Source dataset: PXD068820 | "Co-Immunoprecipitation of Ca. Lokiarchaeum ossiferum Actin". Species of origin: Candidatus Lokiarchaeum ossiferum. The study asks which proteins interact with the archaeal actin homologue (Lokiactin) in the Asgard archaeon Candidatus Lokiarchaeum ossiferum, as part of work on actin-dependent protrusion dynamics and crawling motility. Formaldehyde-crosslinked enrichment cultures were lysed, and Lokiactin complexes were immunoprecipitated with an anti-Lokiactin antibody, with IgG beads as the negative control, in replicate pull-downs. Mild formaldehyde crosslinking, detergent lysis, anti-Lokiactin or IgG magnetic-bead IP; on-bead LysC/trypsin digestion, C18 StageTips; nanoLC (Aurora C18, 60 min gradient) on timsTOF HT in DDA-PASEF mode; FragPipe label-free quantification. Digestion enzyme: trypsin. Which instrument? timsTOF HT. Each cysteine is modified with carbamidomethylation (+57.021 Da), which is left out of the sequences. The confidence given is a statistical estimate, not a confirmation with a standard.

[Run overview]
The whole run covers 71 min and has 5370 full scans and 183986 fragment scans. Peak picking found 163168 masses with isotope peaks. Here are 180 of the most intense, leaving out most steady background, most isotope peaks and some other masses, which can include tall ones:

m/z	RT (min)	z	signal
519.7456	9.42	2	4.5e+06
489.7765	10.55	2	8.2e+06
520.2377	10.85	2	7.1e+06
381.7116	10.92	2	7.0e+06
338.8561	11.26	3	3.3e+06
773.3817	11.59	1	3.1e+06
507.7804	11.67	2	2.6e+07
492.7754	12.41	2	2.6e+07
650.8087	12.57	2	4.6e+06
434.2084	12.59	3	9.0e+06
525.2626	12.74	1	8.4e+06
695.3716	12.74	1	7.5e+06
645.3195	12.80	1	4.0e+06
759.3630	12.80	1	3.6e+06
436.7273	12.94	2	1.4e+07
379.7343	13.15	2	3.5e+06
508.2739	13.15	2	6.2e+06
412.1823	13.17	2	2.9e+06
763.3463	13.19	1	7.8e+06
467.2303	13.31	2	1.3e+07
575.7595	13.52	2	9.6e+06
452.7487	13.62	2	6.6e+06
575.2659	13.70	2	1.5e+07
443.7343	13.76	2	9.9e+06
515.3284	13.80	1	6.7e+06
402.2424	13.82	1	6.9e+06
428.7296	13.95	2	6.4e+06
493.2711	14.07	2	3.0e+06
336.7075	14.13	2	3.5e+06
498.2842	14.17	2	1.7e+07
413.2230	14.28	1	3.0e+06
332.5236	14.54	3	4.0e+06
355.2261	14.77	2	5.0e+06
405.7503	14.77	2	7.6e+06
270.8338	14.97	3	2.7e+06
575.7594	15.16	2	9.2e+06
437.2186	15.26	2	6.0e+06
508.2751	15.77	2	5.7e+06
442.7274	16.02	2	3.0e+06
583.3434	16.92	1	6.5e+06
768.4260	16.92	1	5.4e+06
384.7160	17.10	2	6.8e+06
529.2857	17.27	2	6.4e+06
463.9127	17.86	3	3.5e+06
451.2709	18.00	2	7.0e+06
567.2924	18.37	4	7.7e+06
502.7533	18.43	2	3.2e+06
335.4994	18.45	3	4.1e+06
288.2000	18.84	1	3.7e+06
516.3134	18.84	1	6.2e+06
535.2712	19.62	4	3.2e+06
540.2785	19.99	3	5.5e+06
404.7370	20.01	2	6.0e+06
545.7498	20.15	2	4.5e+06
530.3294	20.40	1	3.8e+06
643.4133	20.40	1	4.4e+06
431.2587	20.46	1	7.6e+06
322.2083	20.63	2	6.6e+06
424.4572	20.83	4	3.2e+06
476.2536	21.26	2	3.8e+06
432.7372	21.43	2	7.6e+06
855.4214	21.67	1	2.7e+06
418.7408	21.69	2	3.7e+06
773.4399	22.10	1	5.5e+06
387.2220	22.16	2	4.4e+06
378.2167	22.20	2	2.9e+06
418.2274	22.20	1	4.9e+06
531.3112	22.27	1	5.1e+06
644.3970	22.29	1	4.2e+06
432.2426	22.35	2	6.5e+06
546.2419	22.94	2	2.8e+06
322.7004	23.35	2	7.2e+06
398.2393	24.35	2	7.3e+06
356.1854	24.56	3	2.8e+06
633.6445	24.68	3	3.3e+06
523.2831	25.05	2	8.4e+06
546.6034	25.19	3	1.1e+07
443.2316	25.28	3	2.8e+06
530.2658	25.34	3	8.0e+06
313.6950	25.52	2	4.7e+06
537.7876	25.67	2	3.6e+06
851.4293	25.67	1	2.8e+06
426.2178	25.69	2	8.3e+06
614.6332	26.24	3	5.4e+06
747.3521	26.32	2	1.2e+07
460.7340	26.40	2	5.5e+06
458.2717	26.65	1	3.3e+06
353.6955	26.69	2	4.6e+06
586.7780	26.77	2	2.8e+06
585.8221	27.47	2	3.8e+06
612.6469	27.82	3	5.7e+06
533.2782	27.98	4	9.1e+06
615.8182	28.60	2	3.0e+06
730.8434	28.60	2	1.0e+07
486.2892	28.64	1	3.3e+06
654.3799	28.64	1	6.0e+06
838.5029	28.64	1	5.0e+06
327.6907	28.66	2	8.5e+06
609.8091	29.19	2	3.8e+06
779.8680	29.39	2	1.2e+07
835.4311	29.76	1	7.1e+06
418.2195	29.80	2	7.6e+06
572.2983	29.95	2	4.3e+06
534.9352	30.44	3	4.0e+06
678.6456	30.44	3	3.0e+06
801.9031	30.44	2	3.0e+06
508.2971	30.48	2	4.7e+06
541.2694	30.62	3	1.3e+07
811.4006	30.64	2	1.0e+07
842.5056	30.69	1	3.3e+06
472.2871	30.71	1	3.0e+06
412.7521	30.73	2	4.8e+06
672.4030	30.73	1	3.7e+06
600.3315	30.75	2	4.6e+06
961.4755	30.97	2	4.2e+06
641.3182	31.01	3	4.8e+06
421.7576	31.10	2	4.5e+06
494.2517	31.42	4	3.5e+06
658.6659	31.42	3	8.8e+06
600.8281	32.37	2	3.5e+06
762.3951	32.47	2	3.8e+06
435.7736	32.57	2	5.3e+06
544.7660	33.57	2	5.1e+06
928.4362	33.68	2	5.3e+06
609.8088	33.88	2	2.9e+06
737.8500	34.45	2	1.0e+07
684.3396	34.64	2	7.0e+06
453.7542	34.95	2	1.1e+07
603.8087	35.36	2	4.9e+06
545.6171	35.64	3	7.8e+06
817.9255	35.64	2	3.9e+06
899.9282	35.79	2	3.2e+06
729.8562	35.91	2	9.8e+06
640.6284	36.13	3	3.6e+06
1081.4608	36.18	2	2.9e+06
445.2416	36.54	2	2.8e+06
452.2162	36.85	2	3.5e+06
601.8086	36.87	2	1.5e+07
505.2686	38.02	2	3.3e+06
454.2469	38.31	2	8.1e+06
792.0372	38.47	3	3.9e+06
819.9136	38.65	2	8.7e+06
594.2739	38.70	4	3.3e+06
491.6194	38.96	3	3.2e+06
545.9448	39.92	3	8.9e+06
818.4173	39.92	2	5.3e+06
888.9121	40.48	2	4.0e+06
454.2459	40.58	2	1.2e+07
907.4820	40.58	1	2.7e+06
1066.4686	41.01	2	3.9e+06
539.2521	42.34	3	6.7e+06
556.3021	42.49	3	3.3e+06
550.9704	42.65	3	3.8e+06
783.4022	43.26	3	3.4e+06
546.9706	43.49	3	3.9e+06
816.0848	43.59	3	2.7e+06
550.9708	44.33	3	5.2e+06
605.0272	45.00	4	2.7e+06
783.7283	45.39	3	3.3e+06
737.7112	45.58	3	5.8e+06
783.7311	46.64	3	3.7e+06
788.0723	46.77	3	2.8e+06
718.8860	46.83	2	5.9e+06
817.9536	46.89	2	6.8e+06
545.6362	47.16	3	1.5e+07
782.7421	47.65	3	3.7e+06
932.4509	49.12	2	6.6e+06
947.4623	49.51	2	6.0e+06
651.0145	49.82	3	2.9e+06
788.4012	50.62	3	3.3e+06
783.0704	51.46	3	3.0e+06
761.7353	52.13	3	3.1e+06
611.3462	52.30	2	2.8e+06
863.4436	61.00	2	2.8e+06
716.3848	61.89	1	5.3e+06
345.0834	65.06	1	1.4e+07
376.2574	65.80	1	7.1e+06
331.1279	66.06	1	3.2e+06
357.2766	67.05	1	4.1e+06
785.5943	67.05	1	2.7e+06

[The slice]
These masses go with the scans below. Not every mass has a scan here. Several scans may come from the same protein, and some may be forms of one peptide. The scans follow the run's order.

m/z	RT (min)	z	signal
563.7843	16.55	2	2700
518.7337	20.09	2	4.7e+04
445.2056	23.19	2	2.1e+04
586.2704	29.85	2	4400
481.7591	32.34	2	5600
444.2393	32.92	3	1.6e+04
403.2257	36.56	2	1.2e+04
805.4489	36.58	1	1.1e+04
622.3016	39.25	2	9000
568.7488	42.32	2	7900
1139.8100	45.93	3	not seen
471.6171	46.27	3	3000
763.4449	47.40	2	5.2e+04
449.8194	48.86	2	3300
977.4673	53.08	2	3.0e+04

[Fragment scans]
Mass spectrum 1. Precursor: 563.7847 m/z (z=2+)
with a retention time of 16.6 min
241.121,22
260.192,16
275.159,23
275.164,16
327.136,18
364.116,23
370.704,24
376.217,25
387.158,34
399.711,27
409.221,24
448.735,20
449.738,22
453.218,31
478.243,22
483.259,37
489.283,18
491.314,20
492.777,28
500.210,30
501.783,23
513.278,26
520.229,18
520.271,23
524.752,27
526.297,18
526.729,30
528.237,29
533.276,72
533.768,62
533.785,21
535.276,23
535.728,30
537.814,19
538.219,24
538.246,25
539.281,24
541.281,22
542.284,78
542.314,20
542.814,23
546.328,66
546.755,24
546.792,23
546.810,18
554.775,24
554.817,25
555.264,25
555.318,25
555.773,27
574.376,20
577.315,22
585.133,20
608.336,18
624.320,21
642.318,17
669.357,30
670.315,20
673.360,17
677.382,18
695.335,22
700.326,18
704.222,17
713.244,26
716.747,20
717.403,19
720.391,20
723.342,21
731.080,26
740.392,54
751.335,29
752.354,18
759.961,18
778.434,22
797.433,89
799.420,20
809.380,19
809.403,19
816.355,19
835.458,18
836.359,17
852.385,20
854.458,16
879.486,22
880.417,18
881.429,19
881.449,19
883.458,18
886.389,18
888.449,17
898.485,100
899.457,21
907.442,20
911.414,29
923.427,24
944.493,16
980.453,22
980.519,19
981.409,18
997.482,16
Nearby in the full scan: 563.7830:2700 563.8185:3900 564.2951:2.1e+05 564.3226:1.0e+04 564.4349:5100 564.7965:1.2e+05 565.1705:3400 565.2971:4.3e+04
Suggested sequence: (+43.01)-GQTGGHGLTAGK
Est. probability: 75%
Protein: Large ribosomal subunit protein uL15 (rpl15, A0ABY6HUT0), if the peptide is right
Assignments: y4+ at 376.217, y6+ at 546.328, y8+ at 740.392, y8++ at 370.704, y9+ at 797.433, y10+ at 898.485, y10++ at 449.738, b4+ at 387.158, b8+ at 751.335, b9+ at 852.385, b10+ at 923.427, b11+ at 980.453, y10-NH3+ at 881.449, b10-H2O++ at 453.218, parent-H2O++ at 554.775, parent-NH3++ at 555.264

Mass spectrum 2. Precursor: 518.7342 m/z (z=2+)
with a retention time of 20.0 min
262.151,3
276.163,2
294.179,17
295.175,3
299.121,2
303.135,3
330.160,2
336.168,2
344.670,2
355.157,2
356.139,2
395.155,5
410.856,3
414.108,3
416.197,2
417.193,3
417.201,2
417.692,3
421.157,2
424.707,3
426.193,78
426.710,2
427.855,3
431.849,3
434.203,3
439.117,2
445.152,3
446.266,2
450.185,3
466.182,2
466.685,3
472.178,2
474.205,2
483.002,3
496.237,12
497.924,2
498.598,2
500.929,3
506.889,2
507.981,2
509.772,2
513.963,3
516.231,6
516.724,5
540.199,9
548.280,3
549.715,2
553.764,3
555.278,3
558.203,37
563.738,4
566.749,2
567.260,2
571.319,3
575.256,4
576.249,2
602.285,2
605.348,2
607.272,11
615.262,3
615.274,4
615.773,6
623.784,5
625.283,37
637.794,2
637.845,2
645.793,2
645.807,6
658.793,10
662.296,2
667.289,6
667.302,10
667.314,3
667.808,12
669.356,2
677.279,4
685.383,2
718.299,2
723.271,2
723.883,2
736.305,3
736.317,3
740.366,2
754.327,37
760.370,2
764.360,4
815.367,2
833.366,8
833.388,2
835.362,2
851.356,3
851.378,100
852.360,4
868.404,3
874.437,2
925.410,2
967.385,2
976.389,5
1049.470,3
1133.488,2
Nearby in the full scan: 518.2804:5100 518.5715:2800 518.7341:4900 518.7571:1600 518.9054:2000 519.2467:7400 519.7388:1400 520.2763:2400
Suggested sequence: ANPEESDFK
Est. probability: 99%
Protein: 50S ribosomal protein L5 (NEF87_003555, A0ABY6HV33)
Assignments: y2+ at 294.179, y4+ at 496.237, y5+ at 625.283, y6+ at 754.327, y7+ at 851.378, y7++ at 426.193, y5-H2O+ at 607.272, y6-H2O+ at 736.317, y7-H2O+ at 833.366, y8-H2O++ at 474.205, b4-NH3+ at 395.155, internal-PEESD at 558.203

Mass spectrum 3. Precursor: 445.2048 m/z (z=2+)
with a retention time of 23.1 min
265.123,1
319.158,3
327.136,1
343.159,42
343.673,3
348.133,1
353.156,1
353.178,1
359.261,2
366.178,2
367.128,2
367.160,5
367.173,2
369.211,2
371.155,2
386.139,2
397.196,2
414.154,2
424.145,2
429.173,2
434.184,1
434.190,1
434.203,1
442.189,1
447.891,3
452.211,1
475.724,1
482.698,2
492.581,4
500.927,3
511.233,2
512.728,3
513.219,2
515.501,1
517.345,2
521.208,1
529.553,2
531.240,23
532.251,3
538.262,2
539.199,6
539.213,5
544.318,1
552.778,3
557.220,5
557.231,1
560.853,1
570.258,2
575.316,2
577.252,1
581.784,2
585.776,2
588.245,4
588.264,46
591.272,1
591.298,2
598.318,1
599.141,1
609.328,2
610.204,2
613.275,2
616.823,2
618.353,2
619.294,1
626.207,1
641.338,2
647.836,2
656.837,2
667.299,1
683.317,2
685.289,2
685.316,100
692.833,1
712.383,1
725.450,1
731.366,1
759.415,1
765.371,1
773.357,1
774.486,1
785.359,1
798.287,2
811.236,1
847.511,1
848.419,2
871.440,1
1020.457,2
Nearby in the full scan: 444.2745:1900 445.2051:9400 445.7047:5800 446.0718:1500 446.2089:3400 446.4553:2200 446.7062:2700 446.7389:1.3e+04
Suggested sequence: GFPGPDGDK
Est. probability: 99%
Protein: Large ribosomal subunit protein uL15 (rpl15, A0ABY6HUT0)
Assignments: y3+ at 319.158, y4+ at 434.190, y5+ at 531.240, y6+ at 588.264, y7+ at 685.316, y7++ at 343.159, y6-H2O+ at 570.258, y7-H2O+ at 667.299, internal-PGPD at 367.160, internal-PGPDGD at 539.213

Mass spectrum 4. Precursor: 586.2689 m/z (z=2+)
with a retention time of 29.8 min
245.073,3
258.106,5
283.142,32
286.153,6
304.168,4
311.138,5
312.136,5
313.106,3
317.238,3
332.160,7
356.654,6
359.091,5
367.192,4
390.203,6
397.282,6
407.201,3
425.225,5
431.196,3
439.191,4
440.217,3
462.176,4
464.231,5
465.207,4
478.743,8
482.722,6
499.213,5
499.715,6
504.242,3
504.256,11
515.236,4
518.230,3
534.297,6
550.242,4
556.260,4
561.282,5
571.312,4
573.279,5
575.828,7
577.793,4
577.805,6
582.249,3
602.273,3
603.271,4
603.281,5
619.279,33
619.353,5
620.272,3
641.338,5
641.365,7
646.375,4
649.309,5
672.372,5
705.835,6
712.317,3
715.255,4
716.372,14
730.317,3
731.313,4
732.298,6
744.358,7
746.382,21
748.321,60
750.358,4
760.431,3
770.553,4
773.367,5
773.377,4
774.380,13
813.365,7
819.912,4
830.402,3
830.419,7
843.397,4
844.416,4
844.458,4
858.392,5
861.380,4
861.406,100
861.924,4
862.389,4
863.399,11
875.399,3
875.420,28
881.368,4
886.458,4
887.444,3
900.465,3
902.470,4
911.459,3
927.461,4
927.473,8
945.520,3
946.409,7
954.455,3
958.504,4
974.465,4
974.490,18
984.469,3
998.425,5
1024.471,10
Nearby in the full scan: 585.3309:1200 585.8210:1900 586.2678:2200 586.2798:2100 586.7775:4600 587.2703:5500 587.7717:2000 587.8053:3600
Suggested sequence: FYLEDNQSR
Est. probability: 99%
Protein: FHA domain-containing protein (NEF87_001400, A0ABY6HNN0)
Assignments: y3+ at 390.203, y4+ at 504.256, y5+ at 619.279, y6+ at 748.321, y7+ at 861.406, y8+ at 1024.471, b2+ at 311.138, y6-H2O+ at 730.317, y7-H2O+ at 843.397, a2+ at 283.142

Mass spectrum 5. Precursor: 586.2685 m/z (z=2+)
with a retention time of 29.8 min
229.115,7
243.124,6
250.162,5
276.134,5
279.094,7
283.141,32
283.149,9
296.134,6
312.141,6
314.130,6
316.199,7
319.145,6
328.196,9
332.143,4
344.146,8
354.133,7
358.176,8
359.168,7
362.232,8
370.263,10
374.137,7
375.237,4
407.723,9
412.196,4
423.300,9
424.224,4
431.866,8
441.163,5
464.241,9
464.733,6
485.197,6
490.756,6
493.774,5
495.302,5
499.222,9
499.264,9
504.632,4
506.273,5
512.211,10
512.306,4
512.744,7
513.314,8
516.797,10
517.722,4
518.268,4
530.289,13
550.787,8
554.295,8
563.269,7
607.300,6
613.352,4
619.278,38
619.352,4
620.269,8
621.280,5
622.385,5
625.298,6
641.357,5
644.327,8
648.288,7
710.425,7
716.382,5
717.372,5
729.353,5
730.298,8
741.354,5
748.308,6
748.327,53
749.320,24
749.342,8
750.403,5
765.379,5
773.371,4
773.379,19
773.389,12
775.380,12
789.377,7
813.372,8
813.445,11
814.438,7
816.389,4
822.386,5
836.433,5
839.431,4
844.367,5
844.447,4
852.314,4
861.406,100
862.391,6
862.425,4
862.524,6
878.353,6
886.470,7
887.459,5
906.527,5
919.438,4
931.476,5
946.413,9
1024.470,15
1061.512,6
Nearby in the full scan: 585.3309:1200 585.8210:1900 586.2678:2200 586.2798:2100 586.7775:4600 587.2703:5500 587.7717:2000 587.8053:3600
The same precursor as scan 4 and at about the same time. Shared peaks include scan 4's y5+, y6+, y7+ and y8+.
Suggested sequence: FYLEDNQSR
Est. probability: 98%
Protein: FHA domain-containing protein (NEF87_001400, A0ABY6HNN0)
Assignments: y5+ at 619.278, y6+ at 748.327, y7+ at 861.406, y8+ at 1024.470, y8++ at 512.744, b3+ at 424.224, y7-NH3+ at 844.367, a2+ at 283.141

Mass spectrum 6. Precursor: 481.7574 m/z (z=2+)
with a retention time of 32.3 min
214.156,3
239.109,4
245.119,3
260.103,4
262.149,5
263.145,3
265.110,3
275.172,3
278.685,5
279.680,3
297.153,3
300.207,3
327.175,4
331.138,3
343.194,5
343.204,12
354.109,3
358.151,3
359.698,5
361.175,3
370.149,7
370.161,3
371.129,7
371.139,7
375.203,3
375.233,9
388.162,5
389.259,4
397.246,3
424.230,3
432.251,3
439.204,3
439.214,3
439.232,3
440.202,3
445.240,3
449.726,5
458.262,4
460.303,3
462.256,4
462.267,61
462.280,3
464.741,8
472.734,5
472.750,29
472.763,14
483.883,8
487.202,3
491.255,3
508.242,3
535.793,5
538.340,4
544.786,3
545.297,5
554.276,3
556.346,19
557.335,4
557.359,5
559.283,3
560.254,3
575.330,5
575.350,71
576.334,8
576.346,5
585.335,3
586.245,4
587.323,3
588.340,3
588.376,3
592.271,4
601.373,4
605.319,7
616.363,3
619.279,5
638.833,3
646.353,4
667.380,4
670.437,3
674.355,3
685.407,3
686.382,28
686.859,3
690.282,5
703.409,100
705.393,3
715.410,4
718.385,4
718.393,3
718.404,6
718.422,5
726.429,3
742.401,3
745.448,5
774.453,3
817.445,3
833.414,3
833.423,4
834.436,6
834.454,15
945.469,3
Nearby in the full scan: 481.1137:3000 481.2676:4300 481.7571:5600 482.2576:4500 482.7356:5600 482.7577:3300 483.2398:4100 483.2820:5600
Suggested sequence: QMQISLSR
Est. probability: 99%
Protein: FHA domain-containing protein (NEF87_001400, A0ABY6HNN0)
Assignments: y2+ at 262.149, y3+ at 375.233, y4+ at 462.267, y5+ at 575.350, y6+ at 703.409, y7+ at 834.454, b2+ at 260.103, b3+ at 388.162, y4-NH3+ at 445.240, y5-H2O+ at 557.335, y6-H2O+ at 685.407, y6-NH3+ at 686.382, y6-H2O++ at 343.204, b3-H2O+ at 370.149, b3-NH3+ at 371.139, parent-H2O++ at 472.750

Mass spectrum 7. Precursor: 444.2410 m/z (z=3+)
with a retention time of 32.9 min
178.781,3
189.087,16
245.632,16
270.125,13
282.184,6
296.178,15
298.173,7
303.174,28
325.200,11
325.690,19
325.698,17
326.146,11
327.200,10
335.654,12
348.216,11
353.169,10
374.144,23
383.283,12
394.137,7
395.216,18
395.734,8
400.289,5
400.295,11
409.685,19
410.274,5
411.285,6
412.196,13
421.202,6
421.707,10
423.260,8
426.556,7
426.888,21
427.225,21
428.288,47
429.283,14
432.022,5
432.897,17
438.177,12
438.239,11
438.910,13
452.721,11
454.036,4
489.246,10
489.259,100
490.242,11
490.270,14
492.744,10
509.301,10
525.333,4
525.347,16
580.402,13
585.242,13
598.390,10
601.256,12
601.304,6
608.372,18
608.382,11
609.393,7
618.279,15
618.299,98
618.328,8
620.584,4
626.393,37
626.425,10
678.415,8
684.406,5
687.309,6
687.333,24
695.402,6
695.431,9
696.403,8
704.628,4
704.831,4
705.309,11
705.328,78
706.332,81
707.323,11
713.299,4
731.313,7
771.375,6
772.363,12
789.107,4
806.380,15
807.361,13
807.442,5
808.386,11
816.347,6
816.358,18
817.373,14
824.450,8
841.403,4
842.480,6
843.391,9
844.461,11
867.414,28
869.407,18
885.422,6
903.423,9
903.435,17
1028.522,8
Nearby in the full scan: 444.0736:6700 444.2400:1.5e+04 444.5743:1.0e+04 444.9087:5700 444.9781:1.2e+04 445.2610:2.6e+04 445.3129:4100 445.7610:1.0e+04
Suggested sequence: KLSVPTSEWQR
Est. probability: 99%
Assignments: y2+ at 303.174, y3+ at 489.259, y4+ at 618.299, y5+ at 705.328, y5++ at 353.169, y6+ at 806.380, y7+ at 903.435, b4+ at 428.288, b5+ at 525.333, b6+ at 626.393, b9+ at 1028.522, y5-H2O+ at 687.309, y7-H2O+ at 885.422, y8-H2O++ at 492.744, b4-H2O+ at 410.274, b6-H2O+ at 608.372, b7-H2O+ at 695.402, b7-NH3+ at 696.403, b8-H2O+ at 824.450, a4+ at 400.289, a6+ at 598.390, parent-H2O+++ at 438.239

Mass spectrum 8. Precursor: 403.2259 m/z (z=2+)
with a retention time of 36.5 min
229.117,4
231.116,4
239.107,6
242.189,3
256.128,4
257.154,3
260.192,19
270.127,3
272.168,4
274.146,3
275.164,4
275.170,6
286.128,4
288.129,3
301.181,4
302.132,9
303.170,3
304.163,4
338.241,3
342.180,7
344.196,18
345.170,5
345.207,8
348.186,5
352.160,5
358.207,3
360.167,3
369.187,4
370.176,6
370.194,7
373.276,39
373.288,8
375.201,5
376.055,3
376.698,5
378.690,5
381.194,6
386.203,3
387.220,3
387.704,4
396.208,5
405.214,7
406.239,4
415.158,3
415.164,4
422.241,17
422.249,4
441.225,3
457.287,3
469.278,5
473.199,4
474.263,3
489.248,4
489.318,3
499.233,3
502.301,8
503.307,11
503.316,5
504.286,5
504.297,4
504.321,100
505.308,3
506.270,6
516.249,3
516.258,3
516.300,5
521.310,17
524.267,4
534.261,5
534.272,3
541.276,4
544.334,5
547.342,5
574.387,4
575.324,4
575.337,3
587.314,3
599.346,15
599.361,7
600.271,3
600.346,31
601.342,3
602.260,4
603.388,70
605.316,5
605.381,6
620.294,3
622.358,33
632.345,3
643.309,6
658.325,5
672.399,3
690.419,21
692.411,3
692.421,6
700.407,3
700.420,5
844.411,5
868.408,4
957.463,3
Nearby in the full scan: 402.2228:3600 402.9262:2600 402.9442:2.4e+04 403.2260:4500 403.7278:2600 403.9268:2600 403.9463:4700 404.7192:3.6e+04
Suggested sequence: DSVMLLK
Est. probability: 95%
Protein: CARDB domain-containing protein (NEF87_002898, A0ABY6HSX6)
Assignments: y2+ at 260.192, y3+ at 373.276, y4+ at 504.321, y5+ at 603.388, y6+ at 690.419, b3+ at 302.132, y6-H2O+ at 672.399, b4-H2O+ at 415.164, internal-VML at 344.196

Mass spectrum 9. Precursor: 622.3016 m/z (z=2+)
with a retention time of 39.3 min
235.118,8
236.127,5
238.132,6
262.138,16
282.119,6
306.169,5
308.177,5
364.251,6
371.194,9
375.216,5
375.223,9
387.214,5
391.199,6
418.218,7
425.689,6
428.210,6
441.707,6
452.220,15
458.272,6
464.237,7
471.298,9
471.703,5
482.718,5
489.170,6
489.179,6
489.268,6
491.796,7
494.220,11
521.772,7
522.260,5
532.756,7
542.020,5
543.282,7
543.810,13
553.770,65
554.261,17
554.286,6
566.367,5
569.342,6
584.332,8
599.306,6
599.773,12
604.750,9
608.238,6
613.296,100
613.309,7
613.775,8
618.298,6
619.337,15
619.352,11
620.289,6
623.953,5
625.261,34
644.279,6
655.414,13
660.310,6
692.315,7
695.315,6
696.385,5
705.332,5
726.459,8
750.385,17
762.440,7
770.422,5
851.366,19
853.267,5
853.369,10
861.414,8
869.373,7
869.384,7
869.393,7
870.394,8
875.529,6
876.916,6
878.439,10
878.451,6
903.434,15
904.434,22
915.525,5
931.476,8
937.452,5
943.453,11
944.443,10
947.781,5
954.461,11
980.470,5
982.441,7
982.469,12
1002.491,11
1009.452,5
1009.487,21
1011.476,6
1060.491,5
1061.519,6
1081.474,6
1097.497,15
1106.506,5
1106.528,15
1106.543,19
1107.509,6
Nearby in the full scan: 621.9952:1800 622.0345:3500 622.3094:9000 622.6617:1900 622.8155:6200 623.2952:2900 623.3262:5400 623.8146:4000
Suggested sequence: HPMQMPFIDK
Est. probability: 99%
Protein: 50S ribosomal protein L5 (NEF87_003555, A0ABY6HV33)
Assignments: y2+ at 262.138, y3+ at 375.223, y5+ at 619.352, y6+ at 750.385, y7+ at 878.439, y8+ at 1009.487, y9+ at 1106.543, y9++ at 553.770, b2+ at 235.118, b4+ at 494.220, b5+ at 625.261, b7+ at 869.384, b8+ at 982.469, b9+ at 1097.497, y7-NH3+ at 861.414, b5-NH3+ at 608.238, b7-H2O+ at 851.366, parent-H2O++ at 613.296

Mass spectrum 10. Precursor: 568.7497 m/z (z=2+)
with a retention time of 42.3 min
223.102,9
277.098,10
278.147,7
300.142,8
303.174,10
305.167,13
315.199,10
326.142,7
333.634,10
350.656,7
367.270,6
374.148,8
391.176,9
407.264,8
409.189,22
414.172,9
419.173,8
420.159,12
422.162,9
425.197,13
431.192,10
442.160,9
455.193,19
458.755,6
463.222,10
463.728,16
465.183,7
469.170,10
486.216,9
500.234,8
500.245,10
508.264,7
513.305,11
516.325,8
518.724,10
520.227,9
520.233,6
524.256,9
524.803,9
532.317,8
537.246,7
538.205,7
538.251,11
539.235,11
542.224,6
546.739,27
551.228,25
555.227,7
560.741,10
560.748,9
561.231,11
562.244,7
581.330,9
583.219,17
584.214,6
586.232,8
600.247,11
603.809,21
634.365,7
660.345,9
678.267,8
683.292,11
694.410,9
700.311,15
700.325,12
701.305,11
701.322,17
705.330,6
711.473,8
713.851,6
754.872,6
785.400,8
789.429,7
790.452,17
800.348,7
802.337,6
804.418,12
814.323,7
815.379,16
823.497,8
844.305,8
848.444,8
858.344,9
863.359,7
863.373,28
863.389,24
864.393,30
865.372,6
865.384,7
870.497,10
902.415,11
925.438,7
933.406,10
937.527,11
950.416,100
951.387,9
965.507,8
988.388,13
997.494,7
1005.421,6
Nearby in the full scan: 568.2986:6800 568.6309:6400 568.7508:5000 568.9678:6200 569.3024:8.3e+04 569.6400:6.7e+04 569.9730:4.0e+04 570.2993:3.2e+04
Suggested sequence: WSYYQMMK
Est. probability: 98%
Protein: Large ribosomal subunit protein uL15 (rpl15, A0ABY6HUT0)
Assignments: y2+ at 278.147, y3+ at 409.189, y4+ at 537.246, y5+ at 700.311, y5++ at 350.656, y6+ at 863.373, y7+ at 950.416, b4+ at 600.247, y4-NH3+ at 520.227, y5-NH3+ at 683.292, b3-H2O+ at 419.173

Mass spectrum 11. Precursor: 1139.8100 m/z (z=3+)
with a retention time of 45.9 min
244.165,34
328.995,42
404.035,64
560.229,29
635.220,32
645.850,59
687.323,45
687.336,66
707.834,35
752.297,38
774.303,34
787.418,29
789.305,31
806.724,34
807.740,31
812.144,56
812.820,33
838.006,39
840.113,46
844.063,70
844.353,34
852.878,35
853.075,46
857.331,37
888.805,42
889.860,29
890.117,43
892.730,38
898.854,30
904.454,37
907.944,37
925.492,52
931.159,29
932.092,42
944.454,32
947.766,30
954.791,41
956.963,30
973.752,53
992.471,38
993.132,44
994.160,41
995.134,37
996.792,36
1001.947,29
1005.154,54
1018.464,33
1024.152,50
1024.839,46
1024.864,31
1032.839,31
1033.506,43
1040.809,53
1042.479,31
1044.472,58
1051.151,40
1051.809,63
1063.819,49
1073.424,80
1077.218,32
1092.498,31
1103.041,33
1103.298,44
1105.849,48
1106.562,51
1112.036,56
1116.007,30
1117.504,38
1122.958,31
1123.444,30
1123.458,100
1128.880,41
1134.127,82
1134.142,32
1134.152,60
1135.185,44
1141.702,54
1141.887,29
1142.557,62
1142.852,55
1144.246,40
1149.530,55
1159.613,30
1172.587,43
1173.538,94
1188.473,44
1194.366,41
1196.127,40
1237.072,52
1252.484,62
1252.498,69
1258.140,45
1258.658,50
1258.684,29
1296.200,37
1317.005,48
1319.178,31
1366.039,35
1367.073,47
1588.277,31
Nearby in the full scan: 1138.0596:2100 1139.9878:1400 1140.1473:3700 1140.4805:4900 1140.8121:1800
Suggested sequence: KTSSDDNSTTDDDVMTTSDEVEEEVQEDAPK
Est. probability: 60%
Protein: CARDB domain-containing protein (NEF87_002898, A0ABY6HSX6), if the peptide is right
Assignments: y2+ at 244.165, y6+ at 687.336, y9+ at 1044.472, y10+ at 1173.538, y15++ at 852.878, y18++ at 1018.464, b16++ at 857.331, b20++ at 1073.424, b21++ at 1122.958, b25++ at 1366.039, y15-NH3++ at 844.353, b17-H2O++ at 898.854, parent-NH3+++ at 1134.127

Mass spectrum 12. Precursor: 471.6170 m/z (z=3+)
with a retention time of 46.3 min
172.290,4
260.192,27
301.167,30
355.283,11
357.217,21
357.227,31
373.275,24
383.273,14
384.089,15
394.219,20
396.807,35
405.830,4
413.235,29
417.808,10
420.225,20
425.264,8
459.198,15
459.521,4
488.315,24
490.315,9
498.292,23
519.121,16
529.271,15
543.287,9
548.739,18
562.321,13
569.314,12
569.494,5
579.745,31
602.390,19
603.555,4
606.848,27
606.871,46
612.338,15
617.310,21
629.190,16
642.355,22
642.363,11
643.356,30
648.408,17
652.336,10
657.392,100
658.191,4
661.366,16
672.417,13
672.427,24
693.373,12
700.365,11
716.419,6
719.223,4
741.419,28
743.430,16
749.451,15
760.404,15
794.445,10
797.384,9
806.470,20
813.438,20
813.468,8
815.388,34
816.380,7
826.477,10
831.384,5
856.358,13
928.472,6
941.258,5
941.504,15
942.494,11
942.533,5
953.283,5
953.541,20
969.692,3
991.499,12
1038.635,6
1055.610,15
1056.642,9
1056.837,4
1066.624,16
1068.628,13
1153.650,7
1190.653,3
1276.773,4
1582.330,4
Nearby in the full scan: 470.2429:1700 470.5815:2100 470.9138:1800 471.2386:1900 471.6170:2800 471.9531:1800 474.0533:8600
Suggested sequence: VTLRGDVALDIIK
Est. probability: 85%
Protein: 50S ribosomal protein L5 (NEF87_003555, A0ABY6HV33)
Assignments: y2+ at 260.192, y3+ at 373.275, y4+ at 488.315, y6+ at 672.427, y11++ at 606.871, y12++ at 657.392, b6+ at 642.355, b7+ at 741.419, b11+ at 1153.650, b8-H2O+ at 794.445, internal-ALDI at 413.235

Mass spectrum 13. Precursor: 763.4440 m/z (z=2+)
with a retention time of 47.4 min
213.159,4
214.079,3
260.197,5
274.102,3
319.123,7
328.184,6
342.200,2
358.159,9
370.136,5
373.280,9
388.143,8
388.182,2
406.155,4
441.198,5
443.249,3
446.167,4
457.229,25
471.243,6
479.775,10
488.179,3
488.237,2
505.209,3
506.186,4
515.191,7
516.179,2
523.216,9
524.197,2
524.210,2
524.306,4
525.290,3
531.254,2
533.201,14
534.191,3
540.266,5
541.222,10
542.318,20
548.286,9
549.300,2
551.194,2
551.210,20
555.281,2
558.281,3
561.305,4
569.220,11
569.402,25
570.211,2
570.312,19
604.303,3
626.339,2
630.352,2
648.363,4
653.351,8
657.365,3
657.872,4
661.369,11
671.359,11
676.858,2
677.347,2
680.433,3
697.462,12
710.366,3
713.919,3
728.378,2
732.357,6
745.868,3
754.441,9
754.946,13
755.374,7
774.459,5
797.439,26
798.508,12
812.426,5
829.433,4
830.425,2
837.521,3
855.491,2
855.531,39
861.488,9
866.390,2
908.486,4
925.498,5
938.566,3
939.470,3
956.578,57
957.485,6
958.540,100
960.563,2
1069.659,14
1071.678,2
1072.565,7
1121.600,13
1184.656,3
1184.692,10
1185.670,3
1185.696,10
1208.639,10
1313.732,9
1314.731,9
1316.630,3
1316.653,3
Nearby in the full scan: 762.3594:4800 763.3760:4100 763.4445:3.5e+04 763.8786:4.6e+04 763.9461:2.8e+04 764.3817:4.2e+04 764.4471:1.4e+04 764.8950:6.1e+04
Suggested sequence: VLEDLTGTQPVILK
Est. probability: 99%
Protein: 50S ribosomal protein L5 (NEF87_003555, A0ABY6HV33)
Assignments: y2+ at 260.197, y3+ at 373.280, y5+ at 569.402, y6+ at 697.462, y7+ at 798.508, y8+ at 855.531, y9+ at 956.578, y10+ at 1069.659, y11+ at 1184.692, y12+ at 1313.732, y12++ at 657.365, y13++ at 713.919, b2+ at 213.159, b3+ at 342.200, b4+ at 457.229, b5+ at 570.312, b6+ at 671.359, b7+ at 728.378, b8+ at 829.433, b9+ at 957.485, y6-NH3+ at 680.433, y8-H2O+ at 837.521, y9-H2O+ at 938.566, y12-H2O++ at 648.363, b6-H2O+ at 653.351, b7-H2O+ at 710.366, b9-H2O+ at 939.470, a5+ at 542.318, parent-H2O++ at 754.441, internal-LED at 358.159, internal-TGTQ at 388.182, internal-LEDL at 471.243, parent-H2O++ isotope at 754.946, y11+ isotope at 1185.696, y12+ isotope at 1314.731
Further peaks fit a co-eluting peptide: SSGSSYPSLLQCLK (2+, m/z 763.88): b4+ at 319.123, b5+ at 406.155, y4+ at 548.286, b6+ at 569.220, y5+ at 661.369, y6+ at 774.459, y7+ at 861.488, b9+ at 866.390, y8+ at 958.540, y9+ at 1121.600, y10+ at 1208.639

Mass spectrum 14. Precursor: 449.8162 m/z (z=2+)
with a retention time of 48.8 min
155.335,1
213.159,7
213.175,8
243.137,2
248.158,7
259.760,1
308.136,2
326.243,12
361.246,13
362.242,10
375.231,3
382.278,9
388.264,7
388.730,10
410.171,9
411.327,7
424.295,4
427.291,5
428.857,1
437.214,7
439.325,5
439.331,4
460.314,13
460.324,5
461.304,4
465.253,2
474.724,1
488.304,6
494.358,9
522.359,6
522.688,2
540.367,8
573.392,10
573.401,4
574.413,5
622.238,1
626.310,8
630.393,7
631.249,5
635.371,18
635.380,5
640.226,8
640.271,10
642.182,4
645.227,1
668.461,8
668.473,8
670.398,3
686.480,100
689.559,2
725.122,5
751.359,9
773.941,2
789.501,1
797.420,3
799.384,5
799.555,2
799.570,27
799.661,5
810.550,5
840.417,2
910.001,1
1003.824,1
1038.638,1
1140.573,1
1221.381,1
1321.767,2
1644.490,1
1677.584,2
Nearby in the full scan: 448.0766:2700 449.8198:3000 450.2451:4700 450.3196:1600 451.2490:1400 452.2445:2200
Suggested sequence: VILIVLTK
Est. probability: 99%
Protein: Roadblock/LAMTOR2 domain-containing protein (NEF87_003734, A0ABY6HY26)
Assignments: y2+ at 248.158, y3+ at 361.246, y4+ at 460.314, y5+ at 573.401, y6+ at 686.480, y7+ at 799.570, b2+ at 213.159, b3+ at 326.243, b4+ at 439.325, y6-H2O+ at 668.473, internal-IVLT at 427.291

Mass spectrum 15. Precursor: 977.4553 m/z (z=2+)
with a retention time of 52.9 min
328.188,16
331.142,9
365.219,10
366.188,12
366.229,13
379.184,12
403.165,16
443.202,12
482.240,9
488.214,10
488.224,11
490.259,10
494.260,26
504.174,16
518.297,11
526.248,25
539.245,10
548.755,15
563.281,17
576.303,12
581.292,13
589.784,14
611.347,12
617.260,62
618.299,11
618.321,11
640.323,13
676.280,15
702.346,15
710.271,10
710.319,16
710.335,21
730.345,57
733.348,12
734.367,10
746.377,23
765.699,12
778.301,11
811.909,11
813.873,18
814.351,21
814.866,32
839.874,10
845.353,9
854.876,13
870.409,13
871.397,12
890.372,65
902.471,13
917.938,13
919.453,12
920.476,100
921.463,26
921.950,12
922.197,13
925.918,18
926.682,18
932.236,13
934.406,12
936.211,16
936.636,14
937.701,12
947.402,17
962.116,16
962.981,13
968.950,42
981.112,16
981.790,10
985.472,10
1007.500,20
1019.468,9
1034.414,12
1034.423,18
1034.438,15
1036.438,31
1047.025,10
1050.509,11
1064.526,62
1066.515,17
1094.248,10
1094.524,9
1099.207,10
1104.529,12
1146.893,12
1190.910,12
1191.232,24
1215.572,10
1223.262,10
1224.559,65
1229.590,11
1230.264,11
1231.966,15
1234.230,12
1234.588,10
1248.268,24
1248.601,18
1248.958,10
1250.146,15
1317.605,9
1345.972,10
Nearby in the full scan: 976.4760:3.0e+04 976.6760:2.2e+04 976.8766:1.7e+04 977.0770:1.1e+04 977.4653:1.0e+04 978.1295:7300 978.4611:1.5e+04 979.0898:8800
Suggested sequence: DVICELCGSPLSEEAFK
Est. probability: 99%
Protein: FHA domain-containing protein (NEF87_001400, A0ABY6HNN0)
Assignments: y3+ at 365.219, y4+ at 494.260, y6+ at 710.335, y8+ at 920.476, y9+ at 1007.500, y10+ at 1064.526, y11+ at 1224.559, y14++ at 813.873, y15++ at 870.409, b3+ at 328.188, b4+ at 488.214, b5+ at 617.260, b6+ at 730.345, b7+ at 890.372, b8+ at 947.402, b9+ at 1034.423, y8-H2O+ at 902.471, a6+ at 702.346, parent-NH3++ at 968.950, internal-LCG at 331.142, internal-ICE at 403.165

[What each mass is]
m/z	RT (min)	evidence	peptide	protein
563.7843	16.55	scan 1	(+43.01)-GQTGGHGLTAGK (uncertain)	rpl15, if the peptide is right
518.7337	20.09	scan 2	ANPEESDFK	50S ribosomal protein L5 (A0ABY6HV33)
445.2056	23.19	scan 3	GFPGPDGDK	rpl15
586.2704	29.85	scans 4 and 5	FYLEDNQSR	FHA domain-containing protein (A0ABY6HNN0)
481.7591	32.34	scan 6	QMQISLSR	FHA domain-containing protein (A0ABY6HNN0)
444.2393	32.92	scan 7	KLSVPTSEWQR	-
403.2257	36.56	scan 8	DSVMLLK	CARDB domain-containing protein (A0ABY6HSX6)
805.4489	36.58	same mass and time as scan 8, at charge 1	DSVMLLK	CARDB domain-containing protein (A0ABY6HSX6)
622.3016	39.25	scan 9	HPMQMPFIDK	50S ribosomal protein L5 (A0ABY6HV33)
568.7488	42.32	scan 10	WSYYQMMK	rpl15
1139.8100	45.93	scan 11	KTSSDDNSTTDDDVMTTSDEVEEEVQEDAPK (uncertain)	CARDB domain-containing protein (A0ABY6HSX6), if the peptide is right
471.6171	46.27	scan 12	VTLRGDVALDIIK	50S ribosomal protein L5 (A0ABY6HV33)
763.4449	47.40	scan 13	VLEDLTGTQPVILK	50S ribosomal protein L5 (A0ABY6HV33)
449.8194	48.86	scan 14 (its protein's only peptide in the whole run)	VILIVLTK	Roadblock/LAMTOR2 domain-containing protein (A0ABY6HY26) (rests on one peptide)
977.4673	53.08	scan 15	DVICELCGSPLSEEAFK	FHA domain-containing protein (A0ABY6HNN0)

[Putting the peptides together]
- Scans 2, 9, 12 and 13: 4 peptides of 50S ribosomal protein L5 (NEF87_003555, A0ABY6HV33). These scans cover residues 2-10, 15-24, 44-57 and 77-89 of its 189 residues.
- Scans 3 and 10: 2 peptides of Large ribosomal subunit protein uL15 (rpl15, A0ABY6HUT0). These scans cover residues 46-53 and 56-64 of its 163 residues. Scan 1 may belong here too.
- Scans 4, 5, 6 and 15: 3 peptides of FHA domain-containing protein (NEF87_001400, A0ABY6HNN0). These scans cover residues 13-20, 25-41 and 184-192 of its 237 residues.